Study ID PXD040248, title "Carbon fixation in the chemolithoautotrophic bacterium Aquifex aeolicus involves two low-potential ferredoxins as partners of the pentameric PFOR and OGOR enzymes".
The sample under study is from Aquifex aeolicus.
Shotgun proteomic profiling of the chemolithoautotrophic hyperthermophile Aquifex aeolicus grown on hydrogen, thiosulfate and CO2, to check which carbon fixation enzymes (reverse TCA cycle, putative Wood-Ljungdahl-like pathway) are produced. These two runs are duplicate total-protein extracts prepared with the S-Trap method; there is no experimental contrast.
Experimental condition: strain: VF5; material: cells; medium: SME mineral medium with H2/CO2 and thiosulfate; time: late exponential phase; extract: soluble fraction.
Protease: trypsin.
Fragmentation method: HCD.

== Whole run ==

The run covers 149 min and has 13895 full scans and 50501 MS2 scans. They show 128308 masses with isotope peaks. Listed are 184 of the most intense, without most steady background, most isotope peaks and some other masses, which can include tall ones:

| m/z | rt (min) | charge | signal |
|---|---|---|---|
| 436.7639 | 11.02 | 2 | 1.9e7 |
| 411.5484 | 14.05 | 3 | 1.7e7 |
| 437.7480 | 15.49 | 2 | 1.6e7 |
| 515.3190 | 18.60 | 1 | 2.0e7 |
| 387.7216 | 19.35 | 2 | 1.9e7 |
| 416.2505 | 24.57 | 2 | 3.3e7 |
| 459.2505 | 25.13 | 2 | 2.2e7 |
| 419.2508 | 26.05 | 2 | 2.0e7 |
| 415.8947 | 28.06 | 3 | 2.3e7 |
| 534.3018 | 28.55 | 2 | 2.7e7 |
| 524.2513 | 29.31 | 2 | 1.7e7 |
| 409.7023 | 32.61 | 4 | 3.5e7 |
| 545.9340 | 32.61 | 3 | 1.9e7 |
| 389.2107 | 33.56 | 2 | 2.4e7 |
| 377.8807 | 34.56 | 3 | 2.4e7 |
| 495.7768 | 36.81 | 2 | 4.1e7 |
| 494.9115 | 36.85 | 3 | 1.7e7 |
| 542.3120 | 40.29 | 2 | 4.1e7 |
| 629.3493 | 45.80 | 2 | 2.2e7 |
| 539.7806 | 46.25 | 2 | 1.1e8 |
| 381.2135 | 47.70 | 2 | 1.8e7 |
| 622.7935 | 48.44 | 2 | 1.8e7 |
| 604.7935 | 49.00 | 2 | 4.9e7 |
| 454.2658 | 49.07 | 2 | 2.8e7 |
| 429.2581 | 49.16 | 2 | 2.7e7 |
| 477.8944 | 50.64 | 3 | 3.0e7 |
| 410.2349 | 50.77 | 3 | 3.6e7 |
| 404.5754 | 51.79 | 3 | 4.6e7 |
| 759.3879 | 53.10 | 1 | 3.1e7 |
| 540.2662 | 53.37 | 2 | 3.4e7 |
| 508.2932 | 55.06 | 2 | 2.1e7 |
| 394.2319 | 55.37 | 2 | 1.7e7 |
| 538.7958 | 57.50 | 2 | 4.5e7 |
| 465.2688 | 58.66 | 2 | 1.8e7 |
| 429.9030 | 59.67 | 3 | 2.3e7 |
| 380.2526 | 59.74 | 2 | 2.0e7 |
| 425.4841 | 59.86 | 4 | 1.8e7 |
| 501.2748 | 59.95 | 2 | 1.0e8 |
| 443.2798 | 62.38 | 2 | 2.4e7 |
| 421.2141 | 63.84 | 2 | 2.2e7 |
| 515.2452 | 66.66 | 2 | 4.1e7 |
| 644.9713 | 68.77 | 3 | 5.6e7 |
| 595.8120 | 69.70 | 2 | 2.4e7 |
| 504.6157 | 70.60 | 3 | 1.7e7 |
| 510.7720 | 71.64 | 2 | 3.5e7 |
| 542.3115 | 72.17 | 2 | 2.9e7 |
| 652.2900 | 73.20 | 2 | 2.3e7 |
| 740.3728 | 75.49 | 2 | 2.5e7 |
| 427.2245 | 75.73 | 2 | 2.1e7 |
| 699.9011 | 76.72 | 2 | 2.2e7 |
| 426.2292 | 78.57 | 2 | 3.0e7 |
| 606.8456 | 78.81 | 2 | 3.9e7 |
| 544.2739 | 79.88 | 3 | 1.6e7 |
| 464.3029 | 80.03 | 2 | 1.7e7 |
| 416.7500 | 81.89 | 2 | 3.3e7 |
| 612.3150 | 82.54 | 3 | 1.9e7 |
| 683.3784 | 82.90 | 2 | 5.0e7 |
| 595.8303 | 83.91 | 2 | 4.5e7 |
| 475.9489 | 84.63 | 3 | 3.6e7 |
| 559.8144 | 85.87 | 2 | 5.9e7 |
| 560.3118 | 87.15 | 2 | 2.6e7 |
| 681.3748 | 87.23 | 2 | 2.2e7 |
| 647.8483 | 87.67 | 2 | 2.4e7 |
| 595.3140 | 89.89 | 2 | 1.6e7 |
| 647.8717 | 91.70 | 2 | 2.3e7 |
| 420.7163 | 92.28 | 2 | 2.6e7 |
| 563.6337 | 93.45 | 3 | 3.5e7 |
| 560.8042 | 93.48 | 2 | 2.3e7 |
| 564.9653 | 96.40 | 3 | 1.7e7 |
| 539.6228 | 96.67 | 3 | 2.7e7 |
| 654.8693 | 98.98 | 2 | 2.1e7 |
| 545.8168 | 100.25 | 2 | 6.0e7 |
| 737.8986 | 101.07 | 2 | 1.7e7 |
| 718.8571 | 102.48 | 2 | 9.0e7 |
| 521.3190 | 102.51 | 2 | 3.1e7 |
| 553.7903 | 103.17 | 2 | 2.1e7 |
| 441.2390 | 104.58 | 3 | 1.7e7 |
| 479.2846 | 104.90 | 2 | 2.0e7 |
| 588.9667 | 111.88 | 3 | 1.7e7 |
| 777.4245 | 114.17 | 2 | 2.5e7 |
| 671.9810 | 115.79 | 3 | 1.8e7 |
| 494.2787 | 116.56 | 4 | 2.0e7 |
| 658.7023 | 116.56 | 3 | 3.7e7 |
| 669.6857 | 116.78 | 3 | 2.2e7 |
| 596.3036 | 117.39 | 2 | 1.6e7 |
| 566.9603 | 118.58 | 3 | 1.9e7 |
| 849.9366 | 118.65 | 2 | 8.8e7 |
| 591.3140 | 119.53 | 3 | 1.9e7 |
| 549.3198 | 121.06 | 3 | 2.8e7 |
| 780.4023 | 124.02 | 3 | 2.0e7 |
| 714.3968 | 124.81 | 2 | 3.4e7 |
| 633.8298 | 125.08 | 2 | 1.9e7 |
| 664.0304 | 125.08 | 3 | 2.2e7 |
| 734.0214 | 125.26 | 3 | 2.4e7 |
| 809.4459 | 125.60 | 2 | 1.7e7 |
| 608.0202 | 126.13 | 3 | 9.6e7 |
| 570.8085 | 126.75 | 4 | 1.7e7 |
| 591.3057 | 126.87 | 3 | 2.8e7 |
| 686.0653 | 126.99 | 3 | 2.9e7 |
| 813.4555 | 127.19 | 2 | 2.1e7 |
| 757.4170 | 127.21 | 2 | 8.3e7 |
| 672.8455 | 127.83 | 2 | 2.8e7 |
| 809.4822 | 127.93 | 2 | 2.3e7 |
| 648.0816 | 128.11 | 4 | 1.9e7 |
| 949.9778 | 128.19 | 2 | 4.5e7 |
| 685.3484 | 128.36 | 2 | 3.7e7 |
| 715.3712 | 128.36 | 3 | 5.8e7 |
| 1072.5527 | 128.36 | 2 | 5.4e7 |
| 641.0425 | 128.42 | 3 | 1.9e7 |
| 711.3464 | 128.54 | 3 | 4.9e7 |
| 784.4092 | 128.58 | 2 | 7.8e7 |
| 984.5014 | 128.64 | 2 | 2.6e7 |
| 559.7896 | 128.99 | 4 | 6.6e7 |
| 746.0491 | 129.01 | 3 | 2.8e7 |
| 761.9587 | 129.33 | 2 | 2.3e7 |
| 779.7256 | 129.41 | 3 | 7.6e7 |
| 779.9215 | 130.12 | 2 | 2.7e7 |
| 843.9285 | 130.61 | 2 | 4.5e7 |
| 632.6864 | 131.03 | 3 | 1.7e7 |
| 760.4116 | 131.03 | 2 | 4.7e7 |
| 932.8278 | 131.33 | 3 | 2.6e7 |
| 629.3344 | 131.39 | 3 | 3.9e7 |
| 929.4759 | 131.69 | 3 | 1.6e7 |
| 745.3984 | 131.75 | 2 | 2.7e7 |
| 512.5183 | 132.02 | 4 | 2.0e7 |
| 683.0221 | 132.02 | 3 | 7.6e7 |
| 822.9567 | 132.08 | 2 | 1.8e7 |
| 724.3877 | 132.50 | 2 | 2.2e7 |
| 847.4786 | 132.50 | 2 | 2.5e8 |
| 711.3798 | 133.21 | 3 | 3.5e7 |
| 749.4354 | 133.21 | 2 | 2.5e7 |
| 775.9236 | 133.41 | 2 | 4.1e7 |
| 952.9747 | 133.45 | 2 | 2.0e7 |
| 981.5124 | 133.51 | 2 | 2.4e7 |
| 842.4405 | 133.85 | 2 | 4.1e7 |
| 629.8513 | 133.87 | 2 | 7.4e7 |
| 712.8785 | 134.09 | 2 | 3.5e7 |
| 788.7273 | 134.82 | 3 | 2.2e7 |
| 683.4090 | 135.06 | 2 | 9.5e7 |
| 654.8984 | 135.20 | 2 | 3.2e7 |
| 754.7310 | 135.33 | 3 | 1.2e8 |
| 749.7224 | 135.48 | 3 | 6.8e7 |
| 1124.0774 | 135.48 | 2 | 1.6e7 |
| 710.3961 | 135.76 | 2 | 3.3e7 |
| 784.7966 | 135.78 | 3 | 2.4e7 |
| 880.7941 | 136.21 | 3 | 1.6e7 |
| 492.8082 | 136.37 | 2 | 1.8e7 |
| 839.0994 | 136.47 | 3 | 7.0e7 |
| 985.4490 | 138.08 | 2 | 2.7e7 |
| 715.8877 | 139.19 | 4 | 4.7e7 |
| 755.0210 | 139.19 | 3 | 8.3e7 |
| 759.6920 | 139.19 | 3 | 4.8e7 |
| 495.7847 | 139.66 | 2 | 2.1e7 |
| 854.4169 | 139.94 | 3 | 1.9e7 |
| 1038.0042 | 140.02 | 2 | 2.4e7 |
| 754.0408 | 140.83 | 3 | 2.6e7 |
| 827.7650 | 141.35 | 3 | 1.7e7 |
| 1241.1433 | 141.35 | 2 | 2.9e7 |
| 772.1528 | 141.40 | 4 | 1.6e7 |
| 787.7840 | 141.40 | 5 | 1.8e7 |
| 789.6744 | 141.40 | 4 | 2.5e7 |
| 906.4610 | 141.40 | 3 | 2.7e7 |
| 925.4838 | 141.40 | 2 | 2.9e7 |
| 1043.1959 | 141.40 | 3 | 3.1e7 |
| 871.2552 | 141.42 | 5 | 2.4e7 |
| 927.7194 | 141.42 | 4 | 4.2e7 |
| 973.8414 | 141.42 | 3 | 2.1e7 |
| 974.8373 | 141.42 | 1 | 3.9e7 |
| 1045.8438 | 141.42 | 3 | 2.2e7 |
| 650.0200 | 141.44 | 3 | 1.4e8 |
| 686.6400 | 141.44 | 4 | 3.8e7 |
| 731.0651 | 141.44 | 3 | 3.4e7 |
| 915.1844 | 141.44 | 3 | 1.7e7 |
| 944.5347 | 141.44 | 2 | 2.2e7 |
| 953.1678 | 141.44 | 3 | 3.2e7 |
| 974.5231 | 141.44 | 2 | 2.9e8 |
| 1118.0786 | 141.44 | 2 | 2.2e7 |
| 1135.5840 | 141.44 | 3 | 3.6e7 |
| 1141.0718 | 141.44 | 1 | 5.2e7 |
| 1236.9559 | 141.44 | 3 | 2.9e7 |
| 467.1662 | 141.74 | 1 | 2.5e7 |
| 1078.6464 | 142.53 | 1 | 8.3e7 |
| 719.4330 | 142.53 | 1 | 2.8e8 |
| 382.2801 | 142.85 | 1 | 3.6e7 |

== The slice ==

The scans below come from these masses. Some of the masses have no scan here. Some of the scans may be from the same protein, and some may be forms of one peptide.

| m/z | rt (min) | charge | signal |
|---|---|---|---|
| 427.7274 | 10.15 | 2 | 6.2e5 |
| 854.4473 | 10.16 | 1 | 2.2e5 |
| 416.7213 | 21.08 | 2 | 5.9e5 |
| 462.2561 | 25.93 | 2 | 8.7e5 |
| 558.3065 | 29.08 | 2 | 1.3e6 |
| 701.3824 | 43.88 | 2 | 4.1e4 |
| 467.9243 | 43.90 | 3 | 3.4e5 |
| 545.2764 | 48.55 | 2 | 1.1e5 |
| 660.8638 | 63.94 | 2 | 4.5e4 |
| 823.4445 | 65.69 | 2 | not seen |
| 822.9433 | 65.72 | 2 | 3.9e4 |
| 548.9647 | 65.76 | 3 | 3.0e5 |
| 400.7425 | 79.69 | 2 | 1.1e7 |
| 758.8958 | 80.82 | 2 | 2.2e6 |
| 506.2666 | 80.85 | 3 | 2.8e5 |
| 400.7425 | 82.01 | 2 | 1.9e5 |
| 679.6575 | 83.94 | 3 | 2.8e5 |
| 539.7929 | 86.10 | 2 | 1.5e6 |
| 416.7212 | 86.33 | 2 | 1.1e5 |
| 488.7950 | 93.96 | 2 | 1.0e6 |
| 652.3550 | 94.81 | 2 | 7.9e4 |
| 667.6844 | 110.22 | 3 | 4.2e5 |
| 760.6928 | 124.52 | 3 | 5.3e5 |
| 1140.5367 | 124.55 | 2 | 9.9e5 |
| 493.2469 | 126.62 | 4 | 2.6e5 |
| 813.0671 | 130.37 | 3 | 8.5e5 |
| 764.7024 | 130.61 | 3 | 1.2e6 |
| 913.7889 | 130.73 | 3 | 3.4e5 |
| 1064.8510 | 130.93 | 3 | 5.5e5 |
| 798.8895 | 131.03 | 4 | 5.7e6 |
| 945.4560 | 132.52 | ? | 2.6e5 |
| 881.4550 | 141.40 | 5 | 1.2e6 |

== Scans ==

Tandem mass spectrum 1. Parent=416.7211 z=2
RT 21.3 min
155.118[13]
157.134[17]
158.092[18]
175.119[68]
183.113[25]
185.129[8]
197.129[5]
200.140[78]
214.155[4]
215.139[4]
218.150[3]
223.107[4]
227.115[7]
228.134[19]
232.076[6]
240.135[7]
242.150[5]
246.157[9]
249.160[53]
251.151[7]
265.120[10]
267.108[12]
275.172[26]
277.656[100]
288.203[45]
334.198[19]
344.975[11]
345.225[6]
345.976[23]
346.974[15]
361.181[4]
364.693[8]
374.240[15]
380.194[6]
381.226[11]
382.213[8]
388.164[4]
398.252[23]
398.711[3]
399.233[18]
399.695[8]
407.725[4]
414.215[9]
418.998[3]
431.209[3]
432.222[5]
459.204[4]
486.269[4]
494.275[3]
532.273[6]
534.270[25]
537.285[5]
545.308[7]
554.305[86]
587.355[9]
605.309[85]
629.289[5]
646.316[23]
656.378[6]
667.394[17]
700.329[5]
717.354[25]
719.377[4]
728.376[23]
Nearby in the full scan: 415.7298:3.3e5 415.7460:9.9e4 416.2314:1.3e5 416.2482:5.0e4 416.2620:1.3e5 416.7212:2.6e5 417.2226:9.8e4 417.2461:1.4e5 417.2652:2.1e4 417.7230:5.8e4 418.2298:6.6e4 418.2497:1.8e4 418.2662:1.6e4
Assignments: 175.12 (y1), 288.20 (y2), 534.27 (y4), 605.31 (y5), 228.13 (b2), 158.09 (y1-17), 200.14 (a2)
Peptide: NLADMLR
Reliability: low
Not ruled out: NLAC(cam)VGAK (very low)

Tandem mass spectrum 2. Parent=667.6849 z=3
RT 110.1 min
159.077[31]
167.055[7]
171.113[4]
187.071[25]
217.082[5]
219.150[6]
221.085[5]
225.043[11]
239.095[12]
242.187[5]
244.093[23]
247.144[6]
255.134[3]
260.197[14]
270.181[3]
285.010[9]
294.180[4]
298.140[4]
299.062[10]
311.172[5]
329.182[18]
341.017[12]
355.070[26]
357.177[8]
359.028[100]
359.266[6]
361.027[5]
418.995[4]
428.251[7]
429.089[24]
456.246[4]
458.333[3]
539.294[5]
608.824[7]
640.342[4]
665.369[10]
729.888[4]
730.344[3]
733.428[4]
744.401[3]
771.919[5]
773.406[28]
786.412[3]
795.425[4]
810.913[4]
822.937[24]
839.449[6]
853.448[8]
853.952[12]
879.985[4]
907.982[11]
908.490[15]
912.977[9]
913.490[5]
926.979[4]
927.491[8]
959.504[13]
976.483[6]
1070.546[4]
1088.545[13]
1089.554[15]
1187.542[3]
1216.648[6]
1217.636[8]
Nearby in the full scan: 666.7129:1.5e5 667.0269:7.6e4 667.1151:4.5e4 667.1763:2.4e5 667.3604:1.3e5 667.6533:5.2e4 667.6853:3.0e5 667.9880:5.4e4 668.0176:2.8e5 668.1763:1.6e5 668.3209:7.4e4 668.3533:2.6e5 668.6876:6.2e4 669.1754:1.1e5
Assignments: 260.20 (y2), 359.27 (y3), 458.33 (y4), 959.50 (y9), 1088.55 (y10), 1216.65 (y11), 608.82 (y11^2), 665.37 (y12^2), 729.89 (y13^2), 773.41 (y14^2), 822.94 (y15^2), 907.98 (y17^2), 187.07 (b2), 244.09 (b3), 357.18 (b4), 456.25 (b5), 242.19 (y2-18), 1070.55 (y10-18), 159.08 (a2), 329.18 (a4), 428.25 (a5), 270.18 (internal GLV), 908.49 (y17^2 M+1), 1089.55 (y10 M+1)
Peptide: GEGLVSELKEGEEGEVVLK
Reliability: very high

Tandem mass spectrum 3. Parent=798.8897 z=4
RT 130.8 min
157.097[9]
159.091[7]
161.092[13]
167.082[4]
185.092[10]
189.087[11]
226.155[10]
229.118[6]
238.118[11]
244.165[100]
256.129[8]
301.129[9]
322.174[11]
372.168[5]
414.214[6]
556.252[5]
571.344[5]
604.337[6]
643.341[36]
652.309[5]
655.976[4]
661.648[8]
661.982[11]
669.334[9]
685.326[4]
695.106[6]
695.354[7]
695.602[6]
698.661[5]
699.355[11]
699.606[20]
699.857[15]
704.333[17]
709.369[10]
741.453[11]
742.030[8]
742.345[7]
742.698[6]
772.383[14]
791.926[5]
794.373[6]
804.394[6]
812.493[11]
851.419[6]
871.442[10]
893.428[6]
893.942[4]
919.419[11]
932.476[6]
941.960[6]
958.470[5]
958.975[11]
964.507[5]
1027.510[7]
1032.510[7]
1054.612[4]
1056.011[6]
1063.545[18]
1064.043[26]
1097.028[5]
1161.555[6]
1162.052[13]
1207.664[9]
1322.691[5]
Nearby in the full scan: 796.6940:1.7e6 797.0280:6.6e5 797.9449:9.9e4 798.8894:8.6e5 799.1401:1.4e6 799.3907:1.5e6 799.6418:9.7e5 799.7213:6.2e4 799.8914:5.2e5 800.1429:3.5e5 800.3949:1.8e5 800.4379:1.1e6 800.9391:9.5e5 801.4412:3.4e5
Assignments: 643.34 (y5), 322.17 (y5^2), 772.38 (y6), 871.44 (y7), 229.12 (b2), 958.98 (b17^2), 1032.51 (b18^2), 1097.03 (b19^2), 1161.56 (b20^2), 1162.05 (b20^2 M+1)
Peptide: EVVKEENVGDFTLHYGVFEEVEPEELR
Reliability: high

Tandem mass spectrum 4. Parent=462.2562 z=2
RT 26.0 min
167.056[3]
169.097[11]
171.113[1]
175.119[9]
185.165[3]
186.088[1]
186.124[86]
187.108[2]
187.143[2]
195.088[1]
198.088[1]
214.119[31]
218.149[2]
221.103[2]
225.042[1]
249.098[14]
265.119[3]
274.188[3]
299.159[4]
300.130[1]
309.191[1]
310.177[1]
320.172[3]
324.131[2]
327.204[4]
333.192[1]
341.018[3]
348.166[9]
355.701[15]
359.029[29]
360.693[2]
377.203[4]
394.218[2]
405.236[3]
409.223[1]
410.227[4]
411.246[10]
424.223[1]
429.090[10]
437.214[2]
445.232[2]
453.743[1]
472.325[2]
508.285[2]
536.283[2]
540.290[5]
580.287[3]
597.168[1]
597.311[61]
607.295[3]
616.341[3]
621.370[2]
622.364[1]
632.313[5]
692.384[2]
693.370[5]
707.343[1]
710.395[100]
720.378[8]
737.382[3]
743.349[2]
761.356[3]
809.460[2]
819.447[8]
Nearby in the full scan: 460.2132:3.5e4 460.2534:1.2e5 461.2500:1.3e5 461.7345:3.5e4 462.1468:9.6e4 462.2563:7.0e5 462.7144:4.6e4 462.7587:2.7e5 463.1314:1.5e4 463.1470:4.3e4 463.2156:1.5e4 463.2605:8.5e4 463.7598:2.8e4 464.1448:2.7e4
Assignments: 175.12 (y1), 274.19 (y2), 411.25 (y3), 540.29 (y4), 597.31 (y5), 299.16 (y5^2), 710.40 (y6), 355.70 (y6^2), 809.46 (y7), 405.24 (y7^2), 214.12 (b2), 327.20 (b3), 394.22 (y3-17), 580.29 (y5-17), 692.38 (y6-18), 693.37 (y6-17), 309.19 (b3-18), 310.18 (b3-17), 632.31 (b6-18), 186.12 (a2), 453.74 (precursor-17^2), 171.11 (internal LG), 324.13 (internal GEH), 437.21 (internal LGEH)
Peptide: NVLGEHVR
Reliability: very high

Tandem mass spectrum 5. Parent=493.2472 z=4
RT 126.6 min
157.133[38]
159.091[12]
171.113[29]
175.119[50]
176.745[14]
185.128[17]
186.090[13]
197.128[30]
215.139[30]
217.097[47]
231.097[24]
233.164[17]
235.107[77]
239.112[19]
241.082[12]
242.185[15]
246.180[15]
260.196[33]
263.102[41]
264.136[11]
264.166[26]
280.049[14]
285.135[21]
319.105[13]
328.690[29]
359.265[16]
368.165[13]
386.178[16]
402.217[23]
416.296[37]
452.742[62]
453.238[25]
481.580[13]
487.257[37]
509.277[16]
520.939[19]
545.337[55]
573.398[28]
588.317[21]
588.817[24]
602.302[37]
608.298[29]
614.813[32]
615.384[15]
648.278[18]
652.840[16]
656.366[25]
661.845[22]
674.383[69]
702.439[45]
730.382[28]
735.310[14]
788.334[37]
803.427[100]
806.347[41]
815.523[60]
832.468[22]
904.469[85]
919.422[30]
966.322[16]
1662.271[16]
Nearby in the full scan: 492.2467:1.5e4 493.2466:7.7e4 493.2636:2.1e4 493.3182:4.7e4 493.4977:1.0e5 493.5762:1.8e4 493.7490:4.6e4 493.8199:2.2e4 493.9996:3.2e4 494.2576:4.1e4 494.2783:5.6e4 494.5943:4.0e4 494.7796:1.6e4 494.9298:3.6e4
Assignments: 175.12 (y1), 416.30 (y3), 545.34 (y4), 674.38 (y5), 803.43 (y6), 402.22 (y6^2), 904.47 (y7), 452.74 (y7^2), 509.28 (y8^2), 588.32 (y10^2), 661.85 (y11^2), 730.38 (y12^2), 487.26 (y12^3), 520.94 (y13^3), 608.30 (y15^3), 263.10 (b2), 648.28 (b5), 264.17 (y4-18^2), 656.37 (y5-18), 328.69 (y5-18^2), 652.84 (y11-18^2), 235.11 (a2), 157.13 (internal AL-28), 185.13 (internal AL), 197.13 (internal LT-18), 215.14 (internal LT), 231.10 (internal TE), 239.11 (internal TH), 242.19 (internal LK), 285.14 (internal HF), 588.82 (y10^2 M+1)
Peptide: FDFTHFSALTEEELKR
Reliability: very high

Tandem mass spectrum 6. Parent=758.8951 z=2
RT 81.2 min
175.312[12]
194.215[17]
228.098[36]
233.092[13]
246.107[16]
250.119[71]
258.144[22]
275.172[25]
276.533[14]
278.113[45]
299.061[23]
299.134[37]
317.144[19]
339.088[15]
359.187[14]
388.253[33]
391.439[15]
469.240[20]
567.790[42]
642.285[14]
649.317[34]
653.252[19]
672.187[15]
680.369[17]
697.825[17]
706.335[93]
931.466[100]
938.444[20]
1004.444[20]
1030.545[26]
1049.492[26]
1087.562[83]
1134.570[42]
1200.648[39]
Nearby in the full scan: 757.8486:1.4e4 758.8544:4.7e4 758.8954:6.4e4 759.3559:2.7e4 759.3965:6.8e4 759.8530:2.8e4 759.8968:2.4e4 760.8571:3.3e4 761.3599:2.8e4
Assignments: 275.17 (y2), 388.25 (y3), 931.47 (y8), 1030.55 (y9), 1087.56 (y10), 1200.65 (y11), 246.11 (b3), 317.14 (b4), 258.14 (y2-17), 228.10 (b3-18), 299.13 (b4-18), 469.24 (b6-18)
Peptide: ASSALGVGEEEVIQK
Reliability: very high

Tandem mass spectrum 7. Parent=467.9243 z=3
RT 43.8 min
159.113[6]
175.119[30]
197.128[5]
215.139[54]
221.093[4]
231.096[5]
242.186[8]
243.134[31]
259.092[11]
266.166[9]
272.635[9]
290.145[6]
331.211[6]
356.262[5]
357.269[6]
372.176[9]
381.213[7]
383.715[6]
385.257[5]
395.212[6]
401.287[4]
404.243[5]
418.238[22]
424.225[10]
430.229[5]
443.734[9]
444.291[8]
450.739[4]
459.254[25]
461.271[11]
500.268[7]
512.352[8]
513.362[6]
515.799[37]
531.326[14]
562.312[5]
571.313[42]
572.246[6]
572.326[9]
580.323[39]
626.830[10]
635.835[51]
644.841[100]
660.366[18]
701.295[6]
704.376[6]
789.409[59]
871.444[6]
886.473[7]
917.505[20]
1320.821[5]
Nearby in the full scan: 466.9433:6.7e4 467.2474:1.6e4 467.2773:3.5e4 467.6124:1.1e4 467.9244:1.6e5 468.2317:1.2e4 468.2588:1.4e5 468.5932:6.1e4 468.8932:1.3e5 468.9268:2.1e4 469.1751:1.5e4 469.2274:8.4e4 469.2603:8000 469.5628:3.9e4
Assignments: 175.12 (y1), 290.15 (y2), 418.24 (y3), 531.33 (y4), 266.17 (y4^2), 660.37 (y5), 789.41 (y6), 395.21 (y6^2), 917.51 (y7), 459.25 (y7^2), 515.80 (y8^2), 580.32 (y9^2), 644.84 (y10^2), 430.23 (y10^3), 243.13 (b2), 372.18 (b3), 871.44 (b7), 450.74 (y7-17^2), 571.31 (y9-18^2), 635.84 (y10-18^2), 215.14 (a2), 231.10 (internal EE-28), 242.19 (internal LK), 259.09 (internal EE), 500.27 (internal EELK)
Peptide: IEELKEEIKDR
Reliability: very high

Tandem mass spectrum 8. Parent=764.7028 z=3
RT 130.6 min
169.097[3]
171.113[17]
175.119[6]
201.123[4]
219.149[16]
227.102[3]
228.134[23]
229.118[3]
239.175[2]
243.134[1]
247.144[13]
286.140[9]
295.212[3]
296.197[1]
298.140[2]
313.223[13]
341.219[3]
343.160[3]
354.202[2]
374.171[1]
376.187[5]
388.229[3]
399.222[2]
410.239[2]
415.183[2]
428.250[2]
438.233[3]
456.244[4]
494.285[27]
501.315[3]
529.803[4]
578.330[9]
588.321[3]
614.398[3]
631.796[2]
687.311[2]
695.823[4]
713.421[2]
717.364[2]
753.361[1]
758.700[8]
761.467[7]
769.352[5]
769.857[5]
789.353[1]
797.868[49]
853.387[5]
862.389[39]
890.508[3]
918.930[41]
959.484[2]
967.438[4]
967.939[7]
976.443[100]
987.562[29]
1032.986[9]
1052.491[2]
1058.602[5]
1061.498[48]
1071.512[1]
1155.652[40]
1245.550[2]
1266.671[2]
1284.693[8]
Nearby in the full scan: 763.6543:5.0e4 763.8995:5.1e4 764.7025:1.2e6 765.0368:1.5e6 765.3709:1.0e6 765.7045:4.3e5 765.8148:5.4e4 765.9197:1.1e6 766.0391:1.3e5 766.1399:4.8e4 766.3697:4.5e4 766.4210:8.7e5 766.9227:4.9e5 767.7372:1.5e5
Assignments: 175.12 (y1), 588.32 (y4), 717.36 (y5), 959.48 (y7), 631.80 (y9^2), 695.82 (y10^2), 769.35 (y11^2), 797.87 (y12^2), 862.39 (y13^2), 918.93 (y14^2), 976.44 (y15^2), 1032.99 (y16^2), 1061.50 (y17^2), 171.11 (b2), 228.13 (b3), 341.22 (b4), 456.24 (b5), 1071.51 (y8-17), 1245.55 (y9-17), 687.31 (y10-17^2), 789.35 (y12-17^2), 853.39 (y13-18^2), 967.44 (y15-18^2), 967.94 (y15-17^2), 1052.49 (y17-18^2), 438.23 (b5-18), 313.22 (a4), 428.25 (a5), 758.70 (precursor-18^3), 201.12 (internal ID-28), 229.12 (internal ID), 243.13 (internal LE), 286.14 (internal GID), 399.22 (internal LGID), 415.18 (internal DLEG), 769.86 (y11^2 M+1)
Peptide: GLGIDLEGFQC(pam)ELEEQRER
Reliability: moderate

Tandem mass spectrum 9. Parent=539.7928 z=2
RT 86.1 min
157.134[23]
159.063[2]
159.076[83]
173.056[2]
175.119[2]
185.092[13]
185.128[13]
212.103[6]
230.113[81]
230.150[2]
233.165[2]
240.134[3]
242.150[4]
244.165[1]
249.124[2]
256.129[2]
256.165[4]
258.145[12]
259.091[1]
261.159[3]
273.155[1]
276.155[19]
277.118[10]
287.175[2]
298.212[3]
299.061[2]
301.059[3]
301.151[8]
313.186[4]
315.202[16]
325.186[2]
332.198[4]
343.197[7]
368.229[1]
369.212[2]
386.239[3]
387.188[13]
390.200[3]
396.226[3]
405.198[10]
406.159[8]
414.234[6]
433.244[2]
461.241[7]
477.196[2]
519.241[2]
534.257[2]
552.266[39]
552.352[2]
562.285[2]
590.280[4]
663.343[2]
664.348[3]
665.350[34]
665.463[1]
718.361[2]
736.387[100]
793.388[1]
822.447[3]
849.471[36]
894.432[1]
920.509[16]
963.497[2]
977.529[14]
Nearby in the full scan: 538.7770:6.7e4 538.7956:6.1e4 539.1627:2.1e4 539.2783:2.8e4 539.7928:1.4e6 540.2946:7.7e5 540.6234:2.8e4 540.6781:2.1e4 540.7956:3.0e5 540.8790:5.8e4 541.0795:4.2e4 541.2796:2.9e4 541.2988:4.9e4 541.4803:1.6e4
Assignments: 276.16 (y2), 405.20 (y3), 552.27 (y4), 665.35 (y5), 736.39 (y6), 849.47 (y7), 920.51 (y8), 977.53 (y9), 159.08 (b2), 230.11 (b3), 343.20 (b4), 414.23 (b5), 258.15 (y2-18), 387.19 (y3-18), 534.26 (y4-18), 212.10 (b3-18), 325.19 (b4-18), 396.23 (b5-18), 315.20 (a4), 386.24 (a5), 157.13 (internal AI-28), 185.13 (internal AI), 233.17 (internal IF-28), 242.15 (internal GAI), 249.12 (internal FE-28), 256.17 (internal AIA), 259.09 (internal EE), 261.16 (internal IF), 277.12 (internal FE), 298.21 (internal IAI), 313.19 (internal GAIA), 332.20 (internal AIF), 390.20 (internal IFE), 406.16 (internal FEE), 461.24 (internal AIFE), 519.24 (internal IFEE)
Peptide: TGAIAIFEEK
Reliability: very high

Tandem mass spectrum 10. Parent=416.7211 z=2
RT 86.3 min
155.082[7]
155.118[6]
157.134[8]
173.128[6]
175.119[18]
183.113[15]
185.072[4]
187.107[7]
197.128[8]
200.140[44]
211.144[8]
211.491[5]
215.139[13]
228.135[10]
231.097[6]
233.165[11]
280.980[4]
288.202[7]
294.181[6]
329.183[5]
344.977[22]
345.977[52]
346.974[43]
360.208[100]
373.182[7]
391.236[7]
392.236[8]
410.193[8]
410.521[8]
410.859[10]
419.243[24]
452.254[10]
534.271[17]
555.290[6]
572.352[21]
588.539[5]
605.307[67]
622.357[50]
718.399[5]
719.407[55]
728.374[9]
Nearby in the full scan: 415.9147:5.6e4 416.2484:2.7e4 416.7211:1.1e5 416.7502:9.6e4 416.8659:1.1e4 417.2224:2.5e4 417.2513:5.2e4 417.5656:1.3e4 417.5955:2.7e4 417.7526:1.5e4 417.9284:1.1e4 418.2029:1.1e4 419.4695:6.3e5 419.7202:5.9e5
Assignments: 175.12 (y1), 288.20 (y2), 419.24 (y3), 534.27 (y4), 605.31 (y5), 228.14 (b2), 200.14 (a2)
Peptide: NLADMLR
Reliability: very high

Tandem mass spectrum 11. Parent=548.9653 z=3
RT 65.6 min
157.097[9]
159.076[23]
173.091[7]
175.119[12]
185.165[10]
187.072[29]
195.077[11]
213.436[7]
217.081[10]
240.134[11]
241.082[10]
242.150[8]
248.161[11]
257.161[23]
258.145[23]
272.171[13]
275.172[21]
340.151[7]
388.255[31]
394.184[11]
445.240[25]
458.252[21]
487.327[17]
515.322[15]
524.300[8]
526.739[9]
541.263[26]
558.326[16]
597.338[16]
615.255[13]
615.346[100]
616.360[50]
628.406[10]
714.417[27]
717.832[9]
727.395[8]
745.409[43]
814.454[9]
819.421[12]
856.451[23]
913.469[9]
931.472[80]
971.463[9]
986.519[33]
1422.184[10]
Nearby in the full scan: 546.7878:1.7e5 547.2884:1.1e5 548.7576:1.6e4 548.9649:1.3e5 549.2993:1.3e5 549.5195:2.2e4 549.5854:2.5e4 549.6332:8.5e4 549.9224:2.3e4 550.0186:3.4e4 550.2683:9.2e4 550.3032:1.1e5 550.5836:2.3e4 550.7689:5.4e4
Relative to scan 6, this peptide measures about 128.10 Da heavier. Shared peaks include that scan's y2, y3 and y8. Moved by the same mass: scan 6's b4 to 445.24 (b5 here).
Assignments: 275.17 (y2), 388.26 (y3), 487.33 (y4), 745.41 (y6), 931.47 (y8), 445.24 (b5), 558.33 (b6), 615.35 (b7), 714.42 (b8), 257.16 (y2-18), 258.15 (y2-17), 727.40 (y6-18), 913.47 (y8-18), 597.34 (b7-18), 157.10 (internal GV), 159.08 (internal AS), 187.07 (internal GE), 242.15 (internal IQ)
Peptide: KASSALGVGEEEVIQK
Reliability: very high

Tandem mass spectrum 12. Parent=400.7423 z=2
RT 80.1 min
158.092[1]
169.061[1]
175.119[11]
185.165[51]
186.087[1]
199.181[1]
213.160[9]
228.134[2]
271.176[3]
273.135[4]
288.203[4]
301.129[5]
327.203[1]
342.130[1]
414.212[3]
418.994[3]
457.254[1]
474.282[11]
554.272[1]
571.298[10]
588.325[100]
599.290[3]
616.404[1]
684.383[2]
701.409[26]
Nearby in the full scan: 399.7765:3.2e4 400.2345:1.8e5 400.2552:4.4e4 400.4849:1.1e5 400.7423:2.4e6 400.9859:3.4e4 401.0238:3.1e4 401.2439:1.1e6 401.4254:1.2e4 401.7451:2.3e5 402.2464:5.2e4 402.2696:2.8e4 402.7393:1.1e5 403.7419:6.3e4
Assignments: no ion series assigned
Peptide: unassigned

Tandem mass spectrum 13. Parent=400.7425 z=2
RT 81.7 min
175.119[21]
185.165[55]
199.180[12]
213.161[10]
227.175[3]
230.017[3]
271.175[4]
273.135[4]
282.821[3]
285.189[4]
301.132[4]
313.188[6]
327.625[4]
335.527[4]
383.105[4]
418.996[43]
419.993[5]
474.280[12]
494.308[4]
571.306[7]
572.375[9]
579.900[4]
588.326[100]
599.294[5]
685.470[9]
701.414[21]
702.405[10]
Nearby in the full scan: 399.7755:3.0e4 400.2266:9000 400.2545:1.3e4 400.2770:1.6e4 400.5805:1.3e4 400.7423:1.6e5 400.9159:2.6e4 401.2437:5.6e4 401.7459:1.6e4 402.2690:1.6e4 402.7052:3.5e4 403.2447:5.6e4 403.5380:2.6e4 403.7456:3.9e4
Assignments: no ion series assigned
Peptide: no confident match

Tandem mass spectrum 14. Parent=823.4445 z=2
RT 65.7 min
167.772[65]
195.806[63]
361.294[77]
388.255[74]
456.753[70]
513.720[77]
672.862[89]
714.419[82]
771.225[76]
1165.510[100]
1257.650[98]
Assignments: no ion series assigned
Peptide: no peptide assigned

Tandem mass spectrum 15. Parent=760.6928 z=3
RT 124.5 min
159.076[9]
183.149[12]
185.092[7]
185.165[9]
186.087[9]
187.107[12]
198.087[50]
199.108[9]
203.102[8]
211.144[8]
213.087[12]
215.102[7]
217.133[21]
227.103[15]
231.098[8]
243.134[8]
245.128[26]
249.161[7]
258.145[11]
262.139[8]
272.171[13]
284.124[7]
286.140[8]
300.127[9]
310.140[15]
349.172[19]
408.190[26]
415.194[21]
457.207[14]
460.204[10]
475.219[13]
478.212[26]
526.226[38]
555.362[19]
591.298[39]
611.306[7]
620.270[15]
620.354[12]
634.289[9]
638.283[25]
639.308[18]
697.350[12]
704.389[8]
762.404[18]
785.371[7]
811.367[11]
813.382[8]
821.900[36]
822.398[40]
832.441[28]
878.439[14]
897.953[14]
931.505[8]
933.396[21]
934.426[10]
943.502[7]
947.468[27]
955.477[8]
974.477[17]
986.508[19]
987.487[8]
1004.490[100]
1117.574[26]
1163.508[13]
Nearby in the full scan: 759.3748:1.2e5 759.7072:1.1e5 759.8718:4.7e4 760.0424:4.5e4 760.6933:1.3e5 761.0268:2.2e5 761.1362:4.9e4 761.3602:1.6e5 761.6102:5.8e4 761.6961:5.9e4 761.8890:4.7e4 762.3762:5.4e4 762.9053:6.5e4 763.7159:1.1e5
Assignments: 262.14 (y2), 349.17 (y3), 478.21 (y4), 591.30 (y5), 704.39 (y6), 832.44 (y8), 947.47 (y9), 1004.49 (y10), 1117.57 (y11), 821.90 (y17^2), 231.10 (b2), 475.22 (b4), 638.28 (b5), 1163.51 (b11), 460.20 (y4-18), 813.38 (y17-17^2), 213.09 (b2-18), 310.14 (b3-18), 457.21 (b4-18), 620.27 (b5-18), 203.10 (a2), 186.09 (internal GQ), 199.11 (internal TP), 217.13 (internal PF-28), 227.10 (internal PE), 243.13 (internal IE), 245.13 (internal PF), 284.12 (internal PEG), 286.14 (internal IGD), 408.19 (internal PFY), 526.23 (internal PEGGGQ), 634.29 (internal PFYPE), 822.40 (y17^2 M+1)
Peptide: ETPFYPEGGGQIGDAGIIESDK
Reliability: very high

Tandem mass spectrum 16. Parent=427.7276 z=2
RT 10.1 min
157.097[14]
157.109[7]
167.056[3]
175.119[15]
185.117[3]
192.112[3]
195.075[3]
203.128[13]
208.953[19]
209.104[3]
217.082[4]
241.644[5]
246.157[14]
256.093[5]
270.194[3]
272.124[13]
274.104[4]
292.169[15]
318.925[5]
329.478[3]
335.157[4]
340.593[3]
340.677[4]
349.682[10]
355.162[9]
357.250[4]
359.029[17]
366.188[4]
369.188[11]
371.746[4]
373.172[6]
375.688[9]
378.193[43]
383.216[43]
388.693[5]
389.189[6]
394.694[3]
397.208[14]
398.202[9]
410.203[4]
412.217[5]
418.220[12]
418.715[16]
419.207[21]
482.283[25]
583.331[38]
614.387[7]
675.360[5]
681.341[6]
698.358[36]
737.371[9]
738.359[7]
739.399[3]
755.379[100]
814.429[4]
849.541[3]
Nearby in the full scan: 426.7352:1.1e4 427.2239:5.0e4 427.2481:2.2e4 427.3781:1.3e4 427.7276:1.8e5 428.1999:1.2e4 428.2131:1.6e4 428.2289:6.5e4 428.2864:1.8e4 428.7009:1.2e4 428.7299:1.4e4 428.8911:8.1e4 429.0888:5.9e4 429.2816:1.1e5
Assignments: 175.12 (y1), 246.16 (y2), 383.22 (y3), 482.28 (y4), 241.64 (y4^2), 583.33 (y5), 292.17 (y5^2), 698.36 (y6), 349.68 (y6^2), 755.38 (y7), 378.19 (y7^2), 157.10 (b2), 272.12 (b3), 373.17 (b4), 157.11 (y1-18), 366.19 (y3-17), 737.37 (y7-18), 738.36 (y7-17), 369.19 (y7-18^2), 355.16 (b4-18), 209.10 (internal HA), 217.08 (internal DT), 256.09 (internal GDT-18), 274.10 (internal GDT)
Peptide: VGDTVHAR
Reliability: very high

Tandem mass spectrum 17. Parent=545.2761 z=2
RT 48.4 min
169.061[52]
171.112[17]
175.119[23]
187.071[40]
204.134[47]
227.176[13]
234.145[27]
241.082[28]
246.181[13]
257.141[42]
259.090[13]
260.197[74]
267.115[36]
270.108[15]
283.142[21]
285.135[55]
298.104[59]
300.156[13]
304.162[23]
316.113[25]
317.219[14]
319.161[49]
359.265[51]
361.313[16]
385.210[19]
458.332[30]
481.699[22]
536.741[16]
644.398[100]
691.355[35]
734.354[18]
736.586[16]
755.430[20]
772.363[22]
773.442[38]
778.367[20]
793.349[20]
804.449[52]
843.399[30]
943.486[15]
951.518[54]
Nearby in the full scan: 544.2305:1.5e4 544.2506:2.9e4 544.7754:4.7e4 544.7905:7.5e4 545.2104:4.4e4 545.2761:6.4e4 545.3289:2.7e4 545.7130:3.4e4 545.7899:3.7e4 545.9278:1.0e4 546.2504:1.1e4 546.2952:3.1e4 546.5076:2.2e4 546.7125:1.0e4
Assignments: 260.20 (y2), 359.27 (y3), 458.33 (y4), 644.40 (y6), 773.44 (y7), 187.07 (b2), 316.11 (b3), 755.43 (y7-18), 169.06 (b2-18), 298.10 (b3-18), 385.21 (internal GEVV)
Peptide: EGEEGEVVLK with an M+1 precursor
Reliability: very high

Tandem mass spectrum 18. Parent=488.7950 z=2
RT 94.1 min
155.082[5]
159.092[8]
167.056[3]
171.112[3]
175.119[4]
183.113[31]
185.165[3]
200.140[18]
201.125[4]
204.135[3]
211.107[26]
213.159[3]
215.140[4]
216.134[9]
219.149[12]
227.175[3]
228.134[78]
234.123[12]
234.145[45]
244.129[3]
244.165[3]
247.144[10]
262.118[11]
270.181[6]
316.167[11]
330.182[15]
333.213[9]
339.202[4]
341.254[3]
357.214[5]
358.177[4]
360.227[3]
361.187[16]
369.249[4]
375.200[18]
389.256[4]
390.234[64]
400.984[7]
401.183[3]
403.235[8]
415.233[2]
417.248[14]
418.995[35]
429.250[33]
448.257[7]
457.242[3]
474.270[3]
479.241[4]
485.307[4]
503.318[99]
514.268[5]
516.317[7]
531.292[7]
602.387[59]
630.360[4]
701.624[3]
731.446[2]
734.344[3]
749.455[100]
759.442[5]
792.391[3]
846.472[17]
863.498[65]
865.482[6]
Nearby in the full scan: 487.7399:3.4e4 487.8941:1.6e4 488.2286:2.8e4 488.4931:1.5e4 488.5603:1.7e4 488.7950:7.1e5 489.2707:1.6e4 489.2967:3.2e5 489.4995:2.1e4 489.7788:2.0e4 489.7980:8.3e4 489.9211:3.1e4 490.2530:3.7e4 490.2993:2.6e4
Assignments: 234.15 (y2), 333.21 (y3), 390.23 (y4), 503.32 (y5), 602.39 (y6), 749.46 (y7), 863.50 (y8), 228.13 (b2), 375.20 (b3), 474.27 (b4), 216.13 (y2-18), 485.31 (y5-18), 731.45 (y7-18), 846.47 (y8-17), 211.11 (b2-17), 358.18 (b3-17), 457.24 (b4-17), 200.14 (a2), 171.11 (internal IG), 185.17 (internal VI-28), 213.16 (internal VI), 219.15 (internal FV-28), 234.12 (internal NF-28), 244.13 (internal GVS), 247.14 (internal FV), 262.12 (internal NF), 270.18 (internal VIG), 357.21 (internal IGVS), 360.23 (internal FVI), 361.19 (internal NFV), 369.25 (internal VIGV), 417.25 (internal FVIG)
Peptide: INFVIGVSK
Reliability: very high

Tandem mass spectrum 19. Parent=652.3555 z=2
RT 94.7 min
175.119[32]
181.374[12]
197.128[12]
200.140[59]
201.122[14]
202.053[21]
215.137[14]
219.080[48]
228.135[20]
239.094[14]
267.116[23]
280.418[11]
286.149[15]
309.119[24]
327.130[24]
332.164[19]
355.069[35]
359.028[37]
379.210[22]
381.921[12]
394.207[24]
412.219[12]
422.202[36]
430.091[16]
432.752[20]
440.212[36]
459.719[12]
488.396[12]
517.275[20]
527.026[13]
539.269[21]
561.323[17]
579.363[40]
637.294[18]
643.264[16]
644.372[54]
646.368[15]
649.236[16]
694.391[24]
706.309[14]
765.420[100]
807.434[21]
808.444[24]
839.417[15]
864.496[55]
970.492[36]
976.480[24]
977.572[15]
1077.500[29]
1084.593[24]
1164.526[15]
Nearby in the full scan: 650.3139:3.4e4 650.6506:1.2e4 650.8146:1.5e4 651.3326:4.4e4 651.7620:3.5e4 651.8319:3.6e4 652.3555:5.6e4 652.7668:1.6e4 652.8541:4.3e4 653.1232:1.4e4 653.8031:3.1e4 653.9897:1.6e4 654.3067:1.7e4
Assignments: 175.12 (y1), 579.36 (y4), 694.39 (y5), 765.42 (y6), 864.50 (y7), 432.75 (y7^2), 977.57 (y8), 561.32 (y10^2), 327.13 (b4), 440.21 (b5), 309.12 (b4-18), 422.20 (b5-18), 412.22 (a5)
Peptide: (pyro)-QAGSLVADKYLR
Reliability: very high

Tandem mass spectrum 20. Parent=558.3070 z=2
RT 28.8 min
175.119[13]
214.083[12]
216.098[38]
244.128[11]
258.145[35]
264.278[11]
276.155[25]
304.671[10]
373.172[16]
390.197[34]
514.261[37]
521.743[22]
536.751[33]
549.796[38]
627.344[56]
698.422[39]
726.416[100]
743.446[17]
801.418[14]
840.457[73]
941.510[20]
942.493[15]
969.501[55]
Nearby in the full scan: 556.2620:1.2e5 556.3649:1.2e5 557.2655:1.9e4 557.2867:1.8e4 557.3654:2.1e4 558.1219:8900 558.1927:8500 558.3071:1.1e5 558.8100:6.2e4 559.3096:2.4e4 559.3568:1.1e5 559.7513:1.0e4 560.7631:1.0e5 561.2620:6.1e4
Assignments: 276.16 (y2), 390.20 (y3), 514.26 (b4), 627.34 (b5), 726.42 (b6), 840.46 (b7), 969.50 (b8), 258.15 (y2-18), 373.17 (y3-17), 698.42 (a6), 941.51 (a8), 549.80 (precursor-17^2)
Peptide: RVEELVNEK
Reliability: very high

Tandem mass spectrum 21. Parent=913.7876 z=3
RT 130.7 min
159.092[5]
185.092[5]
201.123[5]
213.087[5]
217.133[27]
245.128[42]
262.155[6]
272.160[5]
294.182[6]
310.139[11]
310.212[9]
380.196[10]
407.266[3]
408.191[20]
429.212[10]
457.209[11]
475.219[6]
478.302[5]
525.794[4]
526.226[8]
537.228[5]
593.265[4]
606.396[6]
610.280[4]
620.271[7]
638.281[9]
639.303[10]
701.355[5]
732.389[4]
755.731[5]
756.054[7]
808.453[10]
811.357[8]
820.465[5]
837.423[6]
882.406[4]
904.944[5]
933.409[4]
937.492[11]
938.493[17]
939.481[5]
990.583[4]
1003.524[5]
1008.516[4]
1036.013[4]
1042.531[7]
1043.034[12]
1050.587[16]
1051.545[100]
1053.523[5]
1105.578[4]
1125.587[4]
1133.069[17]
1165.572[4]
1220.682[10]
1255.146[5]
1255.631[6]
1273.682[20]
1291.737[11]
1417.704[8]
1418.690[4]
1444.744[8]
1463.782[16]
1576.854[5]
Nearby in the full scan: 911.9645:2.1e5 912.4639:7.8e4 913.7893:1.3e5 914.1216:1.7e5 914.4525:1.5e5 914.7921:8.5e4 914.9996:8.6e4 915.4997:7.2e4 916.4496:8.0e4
Compared with scan 15, the neutral mass is about 459.28 Da heavier. Recurring here: scan 15's b4 and b5. Moved by the same mass: scan 15's y3 to 808.45 (y7 here), y4 to 937.49 (y8 here), y5 to 1050.59 (y9 here), y8 to 1291.74 (y12 here), y10 to 1463.78 (y14 here).
Assignments: 294.18 (y2), 407.27 (y3), 478.30 (y4), 606.40 (y5), 808.45 (y7), 937.49 (y8), 1050.59 (y9), 525.79 (y9^2), 1220.68 (y11), 1291.74 (y12), 1463.78 (y14), 732.39 (y14^2), 1576.85 (y15), 938.49 (y19^2), 1051.55 (y21^2), 1133.07 (y22^2), 1255.15 (y24^2), 475.22 (b4), 638.28 (b5), 1042.53 (y21-18^2), 1043.03 (y21-17^2), 213.09 (b2-18), 310.14 (b3-18), 457.21 (b4-18), 620.27 (b5-18), 217.13 (internal PF-28), 245.13 (internal PF), 408.19 (internal PFY), 526.23 (internal PEGGGQ)
Peptide: ETPFYPEGGGQIGDAGIIESDKALFK
Reliability: very high

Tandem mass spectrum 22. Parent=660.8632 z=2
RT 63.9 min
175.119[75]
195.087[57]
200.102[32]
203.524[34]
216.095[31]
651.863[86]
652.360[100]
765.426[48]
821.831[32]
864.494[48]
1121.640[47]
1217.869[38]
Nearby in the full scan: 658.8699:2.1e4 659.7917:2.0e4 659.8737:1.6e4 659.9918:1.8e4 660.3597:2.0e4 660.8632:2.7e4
Compared with scan 19, this peptide measures about 17.02 Da heavier. Recurring here: that scan's y1, y6 and y7.
Assignments: 175.12 (y1), 765.43 (y6), 864.49 (y7), 1121.64 (y10), 200.10 (b2), 651.86 (precursor-18^2), 652.36 (precursor-17^2)
Peptide: QAGSLVADKYLR
Reliability: high

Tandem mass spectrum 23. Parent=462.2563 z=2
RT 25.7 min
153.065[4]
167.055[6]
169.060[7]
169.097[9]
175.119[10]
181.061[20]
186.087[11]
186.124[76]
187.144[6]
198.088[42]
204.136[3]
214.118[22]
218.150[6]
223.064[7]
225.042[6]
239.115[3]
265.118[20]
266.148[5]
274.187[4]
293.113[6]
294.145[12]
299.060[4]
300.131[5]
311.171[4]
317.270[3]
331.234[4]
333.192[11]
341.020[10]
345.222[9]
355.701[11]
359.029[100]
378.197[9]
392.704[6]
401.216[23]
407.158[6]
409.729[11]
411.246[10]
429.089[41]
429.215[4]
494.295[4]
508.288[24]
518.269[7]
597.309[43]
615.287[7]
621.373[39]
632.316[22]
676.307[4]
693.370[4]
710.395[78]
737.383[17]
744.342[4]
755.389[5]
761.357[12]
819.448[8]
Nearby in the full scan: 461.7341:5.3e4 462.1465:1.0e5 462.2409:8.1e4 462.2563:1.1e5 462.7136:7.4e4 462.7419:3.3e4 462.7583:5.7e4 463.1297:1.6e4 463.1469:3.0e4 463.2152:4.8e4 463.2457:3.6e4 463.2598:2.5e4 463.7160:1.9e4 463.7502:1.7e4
The same precursor as scan 4 and at about the same time. Recurring here: scan 4's b2, y1, y2, y3, y5, y6 and y6^2.
Assignments: 175.12 (y1), 274.19 (y2), 411.25 (y3), 597.31 (y5), 710.40 (y6), 355.70 (y6^2), 214.12 (b2), 693.37 (y6-17), 632.32 (b6-18), 186.12 (a2)
Peptide: NVLGEHVR
Reliability: very high

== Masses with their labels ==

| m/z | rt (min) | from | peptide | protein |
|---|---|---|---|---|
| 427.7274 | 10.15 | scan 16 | VGDTVHAR | alaS |
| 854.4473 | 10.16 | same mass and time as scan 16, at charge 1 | VGDTVHAR | alaS |
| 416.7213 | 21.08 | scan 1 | NLADMLR (uncertain) | alaS, if the peptide is right |
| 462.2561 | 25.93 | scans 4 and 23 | NVLGEHVR | alaS |
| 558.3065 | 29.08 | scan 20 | RVEELVNEK | alaS |
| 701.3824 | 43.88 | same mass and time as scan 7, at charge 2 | IEELKEEIKDR | alaS |
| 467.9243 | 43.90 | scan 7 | IEELKEEIKDR | alaS |
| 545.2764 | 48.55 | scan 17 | EGEEGEVVLK with an M+1 precursor | alaS |
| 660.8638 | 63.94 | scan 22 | QAGSLVADKYLR | alaS |
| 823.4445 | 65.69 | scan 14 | unknown | - |
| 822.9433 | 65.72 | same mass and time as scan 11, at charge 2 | KASSALGVGEEEVIQK | alaS |
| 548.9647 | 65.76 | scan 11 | KASSALGVGEEEVIQK | alaS |
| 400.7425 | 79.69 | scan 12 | unknown | - |
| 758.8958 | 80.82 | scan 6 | ASSALGVGEEEVIQK | alaS |
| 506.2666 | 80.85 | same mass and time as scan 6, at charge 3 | ASSALGVGEEEVIQK | alaS |
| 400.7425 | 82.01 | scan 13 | unknown | - |
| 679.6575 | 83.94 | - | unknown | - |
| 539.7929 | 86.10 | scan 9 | TGAIAIFEEK | alaS |
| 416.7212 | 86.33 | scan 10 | NLADMLR | alaS |
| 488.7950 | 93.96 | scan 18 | INFVIGVSK | alaS |
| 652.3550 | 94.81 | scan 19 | (pyro)-QAGSLVADKYLR | alaS |
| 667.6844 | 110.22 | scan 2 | GEGLVSELKEGEEGEVVLK | alaS |
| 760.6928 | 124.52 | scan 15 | ETPFYPEGGGQIGDAGIIESDK | alaS |
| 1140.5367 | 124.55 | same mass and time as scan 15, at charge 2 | ETPFYPEGGGQIGDAGIIESDK | alaS |
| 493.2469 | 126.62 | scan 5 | FDFTHFSALTEEELKR | alaS |
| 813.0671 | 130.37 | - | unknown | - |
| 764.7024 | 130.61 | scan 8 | GLGIDLEGFQC(pam)ELEEQRER (uncertain) | alaS, if the peptide is right |
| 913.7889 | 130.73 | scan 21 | ETPFYPEGGGQIGDAGIIESDKALFK | alaS |
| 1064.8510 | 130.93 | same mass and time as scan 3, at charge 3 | EVVKEENVGDFTLHYGVFEEVEPEELR | alaS |
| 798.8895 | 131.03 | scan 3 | EVVKEENVGDFTLHYGVFEEVEPEELR | alaS |
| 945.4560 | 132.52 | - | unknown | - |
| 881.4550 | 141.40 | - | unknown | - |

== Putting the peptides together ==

- Scans 2, 3, 4, 5, 6, 7, 9, 10, 11, 15, 16, 17, 18, 19, 20, 21, 22 and 23: 16 peptides of Alanine--tRNA ligase (alaS, O67323). These scans cover residues 470-514, 539-546, 571-614, 634-643, 711-737, 755-788 and 806-814 of its 867 residues. Scans 1 and 8 may belong here too.